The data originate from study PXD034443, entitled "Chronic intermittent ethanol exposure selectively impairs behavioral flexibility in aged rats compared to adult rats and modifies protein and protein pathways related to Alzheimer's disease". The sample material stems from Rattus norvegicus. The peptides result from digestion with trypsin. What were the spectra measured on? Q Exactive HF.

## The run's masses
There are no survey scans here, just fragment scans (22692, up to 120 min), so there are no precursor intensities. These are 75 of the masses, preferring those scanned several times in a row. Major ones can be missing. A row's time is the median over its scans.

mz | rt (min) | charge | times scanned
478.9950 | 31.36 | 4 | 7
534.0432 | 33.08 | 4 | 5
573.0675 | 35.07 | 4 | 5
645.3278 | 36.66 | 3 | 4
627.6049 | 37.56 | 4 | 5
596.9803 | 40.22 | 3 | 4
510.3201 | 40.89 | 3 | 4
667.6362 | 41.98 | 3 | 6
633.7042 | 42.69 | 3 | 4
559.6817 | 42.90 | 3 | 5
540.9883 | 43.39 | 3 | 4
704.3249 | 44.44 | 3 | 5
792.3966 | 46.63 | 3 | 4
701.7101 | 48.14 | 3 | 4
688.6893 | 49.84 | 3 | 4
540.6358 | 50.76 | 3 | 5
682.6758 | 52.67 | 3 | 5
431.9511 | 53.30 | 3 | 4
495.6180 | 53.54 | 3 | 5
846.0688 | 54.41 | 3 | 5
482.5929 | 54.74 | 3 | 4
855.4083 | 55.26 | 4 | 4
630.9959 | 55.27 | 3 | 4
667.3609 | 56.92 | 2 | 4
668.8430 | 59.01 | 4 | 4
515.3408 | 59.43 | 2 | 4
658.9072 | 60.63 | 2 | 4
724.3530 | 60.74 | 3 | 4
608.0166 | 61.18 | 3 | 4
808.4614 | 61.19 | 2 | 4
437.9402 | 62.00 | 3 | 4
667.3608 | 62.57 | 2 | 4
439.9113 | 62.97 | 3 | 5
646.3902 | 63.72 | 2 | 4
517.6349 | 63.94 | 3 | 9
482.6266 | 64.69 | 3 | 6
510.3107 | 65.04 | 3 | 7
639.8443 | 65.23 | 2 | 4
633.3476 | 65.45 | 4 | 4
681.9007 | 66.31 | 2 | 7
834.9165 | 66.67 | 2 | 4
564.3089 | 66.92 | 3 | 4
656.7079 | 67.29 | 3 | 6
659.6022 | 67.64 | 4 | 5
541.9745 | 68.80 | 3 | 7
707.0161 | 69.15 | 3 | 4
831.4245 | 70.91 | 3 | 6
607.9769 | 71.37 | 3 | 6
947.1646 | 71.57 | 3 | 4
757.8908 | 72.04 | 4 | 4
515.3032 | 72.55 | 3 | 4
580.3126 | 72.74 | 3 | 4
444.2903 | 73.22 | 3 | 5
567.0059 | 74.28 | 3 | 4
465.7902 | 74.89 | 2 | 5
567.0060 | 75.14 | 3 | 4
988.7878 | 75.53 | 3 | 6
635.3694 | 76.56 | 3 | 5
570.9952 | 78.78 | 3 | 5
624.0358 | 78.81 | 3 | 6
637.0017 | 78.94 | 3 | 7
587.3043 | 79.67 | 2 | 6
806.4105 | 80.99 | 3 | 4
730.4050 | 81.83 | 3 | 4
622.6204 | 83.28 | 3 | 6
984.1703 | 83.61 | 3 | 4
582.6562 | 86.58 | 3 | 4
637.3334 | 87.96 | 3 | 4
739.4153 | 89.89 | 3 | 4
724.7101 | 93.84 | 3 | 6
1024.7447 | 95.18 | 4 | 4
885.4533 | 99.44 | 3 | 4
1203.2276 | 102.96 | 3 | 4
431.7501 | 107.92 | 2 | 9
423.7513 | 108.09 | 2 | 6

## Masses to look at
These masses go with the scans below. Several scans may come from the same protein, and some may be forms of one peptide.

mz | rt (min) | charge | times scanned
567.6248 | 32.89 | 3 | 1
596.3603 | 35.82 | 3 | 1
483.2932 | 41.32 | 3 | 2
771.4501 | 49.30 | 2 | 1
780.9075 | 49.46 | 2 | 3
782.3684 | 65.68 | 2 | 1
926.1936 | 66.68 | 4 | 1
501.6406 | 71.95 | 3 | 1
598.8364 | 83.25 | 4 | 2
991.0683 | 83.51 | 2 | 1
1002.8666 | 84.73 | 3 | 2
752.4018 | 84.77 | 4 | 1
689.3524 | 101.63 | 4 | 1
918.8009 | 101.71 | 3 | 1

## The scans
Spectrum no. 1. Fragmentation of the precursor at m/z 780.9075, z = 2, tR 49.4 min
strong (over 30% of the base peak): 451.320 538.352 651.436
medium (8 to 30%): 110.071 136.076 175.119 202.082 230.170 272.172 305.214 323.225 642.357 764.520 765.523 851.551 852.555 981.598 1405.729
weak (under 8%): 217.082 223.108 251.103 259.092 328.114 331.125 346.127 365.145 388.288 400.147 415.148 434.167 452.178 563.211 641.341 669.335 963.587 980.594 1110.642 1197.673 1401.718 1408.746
Assigned peaks:
| m/z | ion |
|---|---|
| 538.352 | y2 |
| 651.436 | y3 |
| 451.320 | y1 |
| 136.076 | imm. Y |
| 851.551 | y5 |
| 305.214 | tag ion |
| 202.082 | internal SN |
| 764.520 | y4 |
| 346.127 | internal SEE |
| 251.103 | b2 |
| 980.594 | y6 |
| 217.082 | internal SE |
| 434.167 | b4-H2O |
| 223.108 | a2 |
| 452.178 | b4 |
| 365.145 | b3 |
| 331.125 | internal NSE |
| 563.211 | b5-H2O |
| 259.092 | internal EE |
| 328.114 | internal SEE-H2O |
Proposed sequence: YSNSEESLLSK[TMTpro]
Confidence: 0.99
Could also be: none in contention
From: Phosphatidylinositol 4-kinase alpha (Pi4ka, O08662)

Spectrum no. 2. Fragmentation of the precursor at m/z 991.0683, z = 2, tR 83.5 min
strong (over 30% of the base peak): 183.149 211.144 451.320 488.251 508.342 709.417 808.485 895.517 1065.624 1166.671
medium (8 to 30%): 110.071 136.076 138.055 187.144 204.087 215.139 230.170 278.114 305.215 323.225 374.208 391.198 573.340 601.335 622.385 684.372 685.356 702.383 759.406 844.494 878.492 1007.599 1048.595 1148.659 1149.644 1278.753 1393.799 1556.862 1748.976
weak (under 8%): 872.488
Assigned peaks:
| m/z | ion |
|---|---|
| 895.517 | y6 |
| 709.417 | y4 |
| 1166.671 | y9 |
| 1065.624 | y8 |
| 211.144 | internal IP |
| 488.251 | internal PLYN |
| 808.485 | y5 |
| 183.149 | internal IP-CO |
| 508.342 | y2 |
| 451.320 | y1 |
| 601.335 | internal PLYNL |
| 622.385 | y3 |
| 374.208 | internal PLY |
| 1393.799 | y11 |
| 187.144 | a2 |
| 702.383 | b6 |
| 305.215 | tag ion |
| 684.372 | b6-H2O |
| 215.139 | b2 |
| 136.076 | imm. Y |
| 278.114 | internal YN |
| 1556.862 | y12 |
| 685.356 | b6-NH3 |
| 1148.659 | y9-H2O |
| 878.492 | y6-NH3 |
| 1748.976 | y14-H2O |
| 1149.644 | y9-NH3 |
| 391.198 | internal LYN |
| 1048.595 | y8-NH3 |
Proposed sequence: TIPLYNLTGLSVSNGK[TMTpro]
Confidence: 0.99
Could also be: none in contention
From: Unconventional myosin-Id (Myo1d, Q63357)

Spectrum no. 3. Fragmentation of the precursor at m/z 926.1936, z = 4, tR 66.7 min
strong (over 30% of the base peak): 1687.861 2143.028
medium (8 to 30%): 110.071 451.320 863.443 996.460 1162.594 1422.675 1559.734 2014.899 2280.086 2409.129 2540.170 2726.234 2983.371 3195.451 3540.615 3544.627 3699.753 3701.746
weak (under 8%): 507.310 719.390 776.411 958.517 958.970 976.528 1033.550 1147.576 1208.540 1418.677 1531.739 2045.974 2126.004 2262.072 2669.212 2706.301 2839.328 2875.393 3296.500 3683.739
Assigned peaks:
| m/z | ion |
|---|---|
| 2143.028 | y19 |
| 1687.861 | y15 |
| 2280.086 | y20 |
| 3701.746 | precursor |
| 2726.234 | y24 |
| 863.443 | b6 |
| 3195.451 | y29 |
| 110.071 | imm. H |
| 996.460 | y9 |
| 2014.899 | b16 |
| 2540.170 | y22 |
| 1422.675 | b11 |
| 2409.129 | y21 |
| 1559.734 | b12 |
| 2983.371 | y27 |
| 1162.594 | b9 |
| 2262.072 | y20-H2O |
| 1418.677 | y13 |
| 507.310 | b2 |
| 976.528 | b7 |
| 1033.550 | b8 |
| 1208.540 | y11 |
| 719.390 | b4 |
| 2126.004 | y19-NH3 |
| 2706.301 | b22 |
| 2669.212 | y23 |
| 776.411 | b5 |
| 2045.974 | y18 |
| 1531.739 | a12 |
| 3296.500 | y30 |
| 2839.328 | y25 |
| 958.970 | y17 2+ |
| 958.517 | b7-H2O |
Proposed sequence: [TMTpro]-TTPDGSIGEMEHPENDLRPLPDVAMTGTC[Carbamidomethyl]TR
Confidence: 0.99
Could also be: none in contention
From: Protocadherin 1 (Pcdh1, A0A8I5XVV3)

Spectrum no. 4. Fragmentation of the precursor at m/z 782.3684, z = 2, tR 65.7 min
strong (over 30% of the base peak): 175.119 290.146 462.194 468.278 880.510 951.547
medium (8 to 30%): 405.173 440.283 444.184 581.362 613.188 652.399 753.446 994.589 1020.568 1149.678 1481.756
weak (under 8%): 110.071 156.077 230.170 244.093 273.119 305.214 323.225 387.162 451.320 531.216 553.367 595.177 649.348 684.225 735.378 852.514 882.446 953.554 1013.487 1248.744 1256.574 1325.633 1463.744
Assigned peaks:
| m/z | ion |
|---|---|
| 462.194 | y4 |
| 290.146 | y2 |
| 951.547 | b6 |
| 175.119 | y1 |
| 880.510 | b5 |
| 468.278 | b1 |
| 581.362 | b2 |
| 652.399 | b3 |
| 405.173 | y3 |
| 613.188 | y5 |
| 444.184 | y4-H2O |
| 440.283 | a1 |
| 305.214 | tag ion |
| 595.177 | y5-H2O |
| 852.514 | a5 |
| 273.119 | y2-NH3 |
| 684.225 | y6 |
| 553.367 | a2 |
| 1256.574 | b9-H2O |
| 387.162 | y3-H2O |
Proposed sequence: [TMTpro]-YLAEVAC[Trioxidation]GDDR
Confidence: 0.90
Could also be: none in contention
From: 14-3-3 protein theta (Ywhaq, P68255)

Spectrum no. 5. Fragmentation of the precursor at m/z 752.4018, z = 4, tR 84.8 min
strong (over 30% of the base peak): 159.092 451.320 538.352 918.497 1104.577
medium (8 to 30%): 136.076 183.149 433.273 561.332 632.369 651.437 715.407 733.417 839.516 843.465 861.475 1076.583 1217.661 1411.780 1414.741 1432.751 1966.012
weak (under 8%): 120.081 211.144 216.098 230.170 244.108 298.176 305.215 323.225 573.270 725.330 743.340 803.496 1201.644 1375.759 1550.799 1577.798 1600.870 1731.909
Assigned peaks:
| m/z | ion |
|---|---|
| 538.352 | y2 |
| 918.497 | b6 |
| 159.092 | imm. W |
| 451.320 | y1 |
| 1104.577 | b7 |
| 632.369 | b3 |
| 861.475 | b5 |
| 651.437 | y3 |
| 733.417 | b4 |
| 1217.661 | b8 |
| 561.332 | b2 |
| 1414.741 | b10-H2O |
| 1076.583 | a7 |
| 839.516 | y5 |
| 1411.780 | y11 |
| 715.407 | b4-H2O |
| 1432.751 | b10 |
| 433.273 | b1 |
| 136.076 | imm. Y |
| 843.465 | b5-H2O |
| 183.149 | internal PL-CO |
| 1577.798 | b11-H2O |
| 298.176 | internal PLS |
| 216.098 | internal NT |
| 211.144 | internal PL |
| 305.215 | tag ion |
| 1201.644 | y9 |
| 244.108 | internal GW |
| 573.270 | internal PLSSGM |
Proposed sequence: [TMTpro]-QQATQGWINTYPLSSGMSTISK[TMTpro]
Confidence: 0.99
Could also be: none in contention
From: Phosphatidylinositol 4-kinase alpha (Pi4ka, O08662)

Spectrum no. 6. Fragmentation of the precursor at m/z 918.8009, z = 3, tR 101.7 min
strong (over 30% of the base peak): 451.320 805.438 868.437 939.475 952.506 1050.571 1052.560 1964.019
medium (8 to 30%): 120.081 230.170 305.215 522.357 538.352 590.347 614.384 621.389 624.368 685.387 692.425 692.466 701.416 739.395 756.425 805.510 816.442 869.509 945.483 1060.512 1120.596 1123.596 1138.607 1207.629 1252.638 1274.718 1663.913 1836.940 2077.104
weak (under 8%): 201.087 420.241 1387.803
Assigned peaks:
| m/z | ion |
|---|---|
| 939.475 | b6 |
| 451.320 | y1 |
| 1052.560 | b7 |
| 868.437 | b5 |
| 120.081 | imm. F |
| 1123.596 | b8 |
| 1060.512 | y6 |
| 1252.638 | b9 |
| 739.395 | b4 |
| 701.416 | y3 |
| 816.442 | y4 |
| 614.384 | y2 |
| 945.483 | y5 |
| 624.368 | b3 |
| 305.215 | tag ion |
| 201.087 | internal EA |
Proposed sequence: [TMTpro]-TAFDEAIAELDTLN[Deamidated]EDSYK[TMTpro]
Confidence: 0.99
Could also be: none in contention
From: 14-3-3 protein theta (Ywhaq, P68255)

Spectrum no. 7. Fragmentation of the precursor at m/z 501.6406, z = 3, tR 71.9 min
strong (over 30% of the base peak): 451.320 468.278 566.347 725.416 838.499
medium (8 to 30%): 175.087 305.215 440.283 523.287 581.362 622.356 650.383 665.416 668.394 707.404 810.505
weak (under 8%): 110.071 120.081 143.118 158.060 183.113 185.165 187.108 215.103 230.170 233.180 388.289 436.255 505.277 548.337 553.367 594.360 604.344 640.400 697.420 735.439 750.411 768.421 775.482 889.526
Assigned peaks:
| m/z | ion |
|---|---|
| 725.416 | b4 |
| 566.347 | y2 |
| 451.320 | y1 |
| 838.499 | b5 |
| 468.278 | b1 |
| 665.416 | y3 |
| 668.394 | b3 |
| 810.505 | a5 |
| 707.404 | b4-H2O |
| 581.362 | b2 |
| 650.383 | b3-H2O |
| 440.283 | a1 |
| 305.215 | tag ion |
| 697.420 | a4 |
| 548.337 | y2-H2O |
| 215.103 | internal VD |
| 553.367 | a2 |
| 187.108 | internal VD-CO |
| 640.400 | a3 |
Proposed sequence: [TMTpro]-YLSGLVDK[TMTpro]
Confidence: 0.99
Could also be: none in contention
From: Phosphatidylinositol 4-kinase alpha (Pi4ka, O08662)

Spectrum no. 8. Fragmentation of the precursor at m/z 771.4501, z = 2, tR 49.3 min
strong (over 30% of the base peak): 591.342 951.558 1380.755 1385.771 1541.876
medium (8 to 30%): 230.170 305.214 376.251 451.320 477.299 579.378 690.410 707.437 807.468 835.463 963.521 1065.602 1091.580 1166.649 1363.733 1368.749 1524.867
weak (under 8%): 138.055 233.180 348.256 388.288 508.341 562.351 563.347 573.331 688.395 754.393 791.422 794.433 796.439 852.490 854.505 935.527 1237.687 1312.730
Assigned peaks:
| m/z | ion |
|---|---|
| 951.558 | y5 |
| 591.342 | b3 |
| 451.320 | y1 |
| 376.251 | b1 |
| 579.378 | y2 |
| 963.521 | b6 |
| 707.437 | y3 |
| 835.463 | b5 |
| 305.214 | tag ion |
| 477.299 | b2 |
| 1166.649 | y7 |
| 1065.602 | y6 |
| 1091.580 | b7 |
| 807.468 | a5 |
| 690.410 | y3-NH3 |
| 348.256 | a1 |
| 563.347 | a3 |
| 854.505 | y4 |
| 688.395 | b4 |
| 935.527 | a6 |
| 562.351 | y2-NH3 |
| 573.331 | b3-H2O |
Proposed sequence: [TMTpro]-ATNPFQQK[TMTpro]
Confidence: 0.99
Could also be: none in contention
From: Protein tweety homolog (Ttyh3, A0A0G2K0W3)

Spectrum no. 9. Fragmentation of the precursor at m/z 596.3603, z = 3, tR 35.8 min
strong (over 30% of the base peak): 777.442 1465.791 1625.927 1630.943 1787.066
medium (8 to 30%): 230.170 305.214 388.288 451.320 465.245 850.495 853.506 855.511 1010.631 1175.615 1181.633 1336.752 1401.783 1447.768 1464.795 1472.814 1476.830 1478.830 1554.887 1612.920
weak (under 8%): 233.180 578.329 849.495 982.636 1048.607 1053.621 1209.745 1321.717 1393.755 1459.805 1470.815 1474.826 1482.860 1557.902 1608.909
Assigned peaks:
| m/z | ion |
|---|---|
| 1787.066 | precursor |
| 777.442 | y4 |
| 1010.631 | b3 |
| 451.320 | y1 |
| 465.245 | b1 |
| 1336.752 | b6 |
| 305.214 | tag ion |
| 578.329 | b2 |
| 1209.745 | y5 |
| 982.636 | a3 |
Proposed sequence: [TMTpro]-C[Carbamidomethyl]IK[TMTpro]PNDK[TMTpro]
Confidence: 0.95
Could also be: none in contention
From: Unconventional myosin-Id (Myo1d, Q63357) (or a close relative)

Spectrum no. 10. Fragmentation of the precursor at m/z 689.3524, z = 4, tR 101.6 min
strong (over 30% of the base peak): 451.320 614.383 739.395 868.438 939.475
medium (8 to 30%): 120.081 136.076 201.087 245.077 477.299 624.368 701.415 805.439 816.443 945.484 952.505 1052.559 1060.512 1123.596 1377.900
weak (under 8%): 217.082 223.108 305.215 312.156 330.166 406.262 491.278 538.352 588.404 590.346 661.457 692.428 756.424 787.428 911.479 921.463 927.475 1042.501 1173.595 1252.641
The same neutral mass as scan 6, at another charge and at about the same time. The peaks in common include scan 6's b8, b9, y1, y2, y3, y4, y5 and y6.
Assigned peaks:
| m/z | ion |
|---|---|
| 939.475 | b6 |
| 451.320 | y1 |
| 868.438 | b5 |
| 739.395 | b4 |
| 614.383 | y2 |
| 120.081 | imm. F |
| 136.076 | imm. Y |
| 1052.559 | b7 |
| 624.368 | b3 |
| 701.415 | y3 |
| 477.299 | b2 |
| 1060.512 | y6 |
| 816.443 | y4 |
| 245.077 | internal DE |
| 1123.596 | b8 |
| 201.087 | internal EA |
| 945.484 | y5 |
| 217.082 | internal DT |
| 312.156 | internal LDT-H2O |
| 330.166 | internal LDT |
| 1252.641 | b9 |
| 406.262 | b1 |
| 305.215 | tag ion |
| 1042.501 | y6-H2O |
| 911.479 | a6 |
| 927.475 | y5-H2O |
| 1173.595 | y7 |
| 921.463 | b6-H2O |
Proposed sequence: [TMTpro]-TAFDEAIAELDTLN[Deamidated]EDSYK[TMTpro]
Confidence: 0.99
Could also be: none in contention
From: 14-3-3 protein theta (Ywhaq, P68255)

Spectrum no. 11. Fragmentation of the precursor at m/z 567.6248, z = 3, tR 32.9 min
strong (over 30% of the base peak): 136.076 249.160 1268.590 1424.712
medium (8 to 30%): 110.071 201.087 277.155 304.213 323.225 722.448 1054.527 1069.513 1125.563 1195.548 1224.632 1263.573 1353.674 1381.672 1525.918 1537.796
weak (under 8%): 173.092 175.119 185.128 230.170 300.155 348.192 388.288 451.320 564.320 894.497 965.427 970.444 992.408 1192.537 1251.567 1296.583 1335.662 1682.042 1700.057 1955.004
Assigned peaks:
| m/z | ion |
|---|---|
| 136.076 | imm. Y |
| 1424.712 | y10 |
| 249.160 | a2 |
| 1224.632 | y8 |
| 1125.563 | y7 |
| 1353.674 | y9 |
| 277.155 | b2 |
| 304.213 | y2 2+ |
| 1537.796 | y11 |
| 722.448 | y3 |
| 201.087 | internal AE |
| 1054.527 | y6 |
| 451.320 | y1 |
| 348.192 | b3 |
| 1335.662 | y9-H2O |
| 894.497 | y5 |
| 173.092 | internal AE-CO |
| 300.155 | internal AEV |
| 185.128 | internal LA |
Proposed sequence: YLAEVAC[Carbamidomethyl]GDDRK[TMTpro]
Confidence: 0.99
Could also be: none in contention
From: 14-3-3 protein theta (Ywhaq, P68255)

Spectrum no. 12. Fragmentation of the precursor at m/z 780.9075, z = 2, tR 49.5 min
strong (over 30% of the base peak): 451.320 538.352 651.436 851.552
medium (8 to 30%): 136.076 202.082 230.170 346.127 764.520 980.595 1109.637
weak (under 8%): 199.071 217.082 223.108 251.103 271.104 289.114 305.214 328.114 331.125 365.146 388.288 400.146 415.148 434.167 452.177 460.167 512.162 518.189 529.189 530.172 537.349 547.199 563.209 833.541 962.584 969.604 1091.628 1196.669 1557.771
Same precursor as scan 1 and at about the same time. The peaks in common include scan 1's b3, b4, y1, y2, y3, y4, y5 and y6.
Assigned peaks:
| m/z | ion |
|---|---|
| 538.352 | y2 |
| 651.436 | y3 |
| 851.552 | y5 |
| 451.320 | y1 |
| 764.520 | y4 |
| 136.076 | imm. Y |
| 980.595 | y6 |
| 202.082 | internal SN |
| 346.127 | internal SEE |
| 1109.637 | y7 |
| 251.103 | b2 |
| 305.214 | tag ion |
| 1196.669 | y8 |
| 962.584 | y6-H2O |
| 223.108 | a2 |
| 217.082 | internal SE |
| 434.167 | b4-H2O |
| 452.177 | b4 |
| 328.114 | internal SEE-H2O |
| 563.209 | b5-H2O |
| 271.104 | internal SNS-H2O |
| 365.146 | b3 |
| 331.125 | internal NSE |
| 289.114 | internal SNS |
| 199.071 | internal SE-H2O |
| 833.541 | y5-H2O |
| 1091.628 | y7-H2O |
| 460.167 | internal NSEE |
Proposed sequence: YSNSEESLLSK[TMTpro]
Confidence: 0.99
Could also be: none in contention
From: Phosphatidylinositol 4-kinase alpha (Pi4ka, O08662)

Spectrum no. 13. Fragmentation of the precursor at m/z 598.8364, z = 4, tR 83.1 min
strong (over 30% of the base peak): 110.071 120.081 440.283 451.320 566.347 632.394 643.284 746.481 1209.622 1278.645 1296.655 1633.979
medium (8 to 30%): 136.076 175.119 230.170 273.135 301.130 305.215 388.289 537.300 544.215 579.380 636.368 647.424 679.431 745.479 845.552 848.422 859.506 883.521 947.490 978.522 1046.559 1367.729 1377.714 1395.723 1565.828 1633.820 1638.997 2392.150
Assigned peaks:
| m/z | ion |
|---|---|
| 566.347 | y2 |
| 120.081 | imm. F |
| 451.320 | y1 |
| 1278.645 | b9-H2O |
| 1296.655 | b9 |
| 110.071 | imm. H |
| 1209.622 | b8 |
| 1377.714 | b10-H2O |
| 679.431 | y3 |
| 1395.723 | b10 |
| 883.521 | y5 |
| 1046.559 | b7 |
| 305.215 | tag ion |
| 136.076 | imm. Y |
| 1367.729 | a10 |
| 947.490 | b6 |
| 1565.828 | b12 |
| 848.422 | b5 |
Proposed sequence: [TMTpro]-HYAGDVVYSVIGFIDK[TMTpro] picked at isotope +1
Confidence: 0.99
Could also be: none in contention
From: Unconventional myosin-Id (Myo1d, Q63357)

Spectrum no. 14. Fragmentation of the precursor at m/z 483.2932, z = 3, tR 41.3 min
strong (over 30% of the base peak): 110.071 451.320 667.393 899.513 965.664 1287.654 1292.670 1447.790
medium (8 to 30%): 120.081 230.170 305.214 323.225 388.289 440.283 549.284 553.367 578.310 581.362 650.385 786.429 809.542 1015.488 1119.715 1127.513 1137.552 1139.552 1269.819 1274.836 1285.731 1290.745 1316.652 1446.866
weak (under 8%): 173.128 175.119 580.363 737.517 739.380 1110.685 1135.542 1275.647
Assigned peaks:
| m/z | ion |
|---|---|
| 451.320 | y1 |
| 667.393 | y3 |
| 440.283 | a1 |
| 305.214 | tag ion |
| 650.385 | b3-H2O |
| 581.362 | b2 |
| 553.367 | a2 |
| 580.363 | y2 |
Proposed sequence: [TMTpro]-YISLSEK[TMTpro]
Confidence: 0.95
Could also be: none in contention
From: Phosphatidylinositol 4-kinase alpha (Pi4ka, O08662)

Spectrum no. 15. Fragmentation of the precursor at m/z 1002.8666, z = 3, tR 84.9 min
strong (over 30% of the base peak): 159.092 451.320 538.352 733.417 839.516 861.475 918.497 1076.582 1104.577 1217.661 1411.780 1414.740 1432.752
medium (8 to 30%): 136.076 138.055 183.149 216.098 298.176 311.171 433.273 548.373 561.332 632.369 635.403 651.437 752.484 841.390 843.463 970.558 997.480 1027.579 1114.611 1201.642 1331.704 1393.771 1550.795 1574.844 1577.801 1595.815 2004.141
The same neutral mass as scan 5, in a different charge state and at about the same time. The peaks in common include that scan's b8, b10, y1, y2, y3, y5, y9 and y11.
Assigned peaks:
| m/z | ion |
|---|---|
| 918.497 | b6 |
| 1104.577 | b7 |
| 538.352 | y2 |
| 1411.780 | y11 |
| 1217.661 | b8 |
| 1414.740 | b10-H2O |
| 861.475 | b5 |
| 839.516 | y5 |
| 159.092 | imm. W |
| 1432.752 | b10 |
| 1076.582 | a7 |
| 451.320 | y1 |
| 733.417 | b4 |
| 651.437 | y3 |
| 632.369 | b3 |
| 1027.579 | y7 |
| 1201.642 | y9 |
| 752.484 | y4 |
| 1114.611 | y8 |
| 1331.704 | b9 |
| 1577.801 | b11-H2O |
| 1595.815 | b11 |
| 136.076 | imm. Y |
| 561.332 | b2 |
| 216.098 | internal NT |
| 433.273 | b1 |
| 843.463 | b5-H2O |
| 1393.771 | y11-H2O |
| 970.558 | y6 |
| 298.176 | internal PLS |
| 1574.844 | y12 |
Proposed sequence: [TMTpro]-QQATQGWINTYPLSSGMSTISK[TMTpro]
Confidence: 0.99
Could also be: none in contention
From: Phosphatidylinositol 4-kinase alpha (Pi4ka, O08662)

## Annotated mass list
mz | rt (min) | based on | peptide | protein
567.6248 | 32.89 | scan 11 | YLAEVAC[Carbamidomethyl]GDDRK[TMTpro] | Ywhaq
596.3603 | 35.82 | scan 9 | [TMTpro]-C[Carbamidomethyl]IK[TMTpro]PNDK[TMTpro] | Myo1d (or a close relative)
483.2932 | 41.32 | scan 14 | [TMTpro]-YISLSEK[TMTpro] | Pi4ka
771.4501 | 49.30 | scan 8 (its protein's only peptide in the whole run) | [TMTpro]-ATNPFQQK[TMTpro] | Ttyh3 (rests on one peptide)
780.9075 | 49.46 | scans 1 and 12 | YSNSEESLLSK[TMTpro] | Pi4ka
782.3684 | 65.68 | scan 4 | [TMTpro]-YLAEVAC[Trioxidation]GDDR | Ywhaq
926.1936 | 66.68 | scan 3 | [TMTpro]-TTPDGSIGEMEHPENDLRPLPDVAMTGTC[Carbamidomethyl]TR | Pcdh1
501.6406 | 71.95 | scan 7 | [TMTpro]-YLSGLVDK[TMTpro] | Pi4ka
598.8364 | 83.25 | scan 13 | [TMTpro]-HYAGDVVYSVIGFIDK[TMTpro] picked at isotope +1 | Myo1d
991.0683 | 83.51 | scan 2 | TIPLYNLTGLSVSNGK[TMTpro] | Myo1d
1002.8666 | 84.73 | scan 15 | [TMTpro]-QQATQGWINTYPLSSGMSTISK[TMTpro] | Pi4ka
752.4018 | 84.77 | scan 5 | [TMTpro]-QQATQGWINTYPLSSGMSTISK[TMTpro] | Pi4ka
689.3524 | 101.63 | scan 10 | [TMTpro]-TAFDEAIAELDTLN[Deamidated]EDSYK[TMTpro] | Ywhaq
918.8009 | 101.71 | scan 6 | [TMTpro]-TAFDEAIAELDTLN[Deamidated]EDSYK[TMTpro] | Ywhaq

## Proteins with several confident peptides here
- Scans 1, 5, 7, 12, 14 and 15: 4 peptides of Phosphatidylinositol 4-kinase alpha (Pi4ka, O08662). These scans cover residues 191-201, 983-990, 1440-1461 and 1526-1532 of its 2096 residues.
- Scans 2, 9 and 13: 3 peptides of Unconventional myosin-Id (Myo1d, Q63357). These scans cover residues 507-522, 589-595 and 898-913 of its 1006 residues. 1 of the peptides could also come from a close relative.
- Scans 4, 6, 10 and 11: 3 peptides of 14-3-3 protein theta (Ywhaq, P68255). These scans cover residues 128-139 and 194-212 of its 245 residues.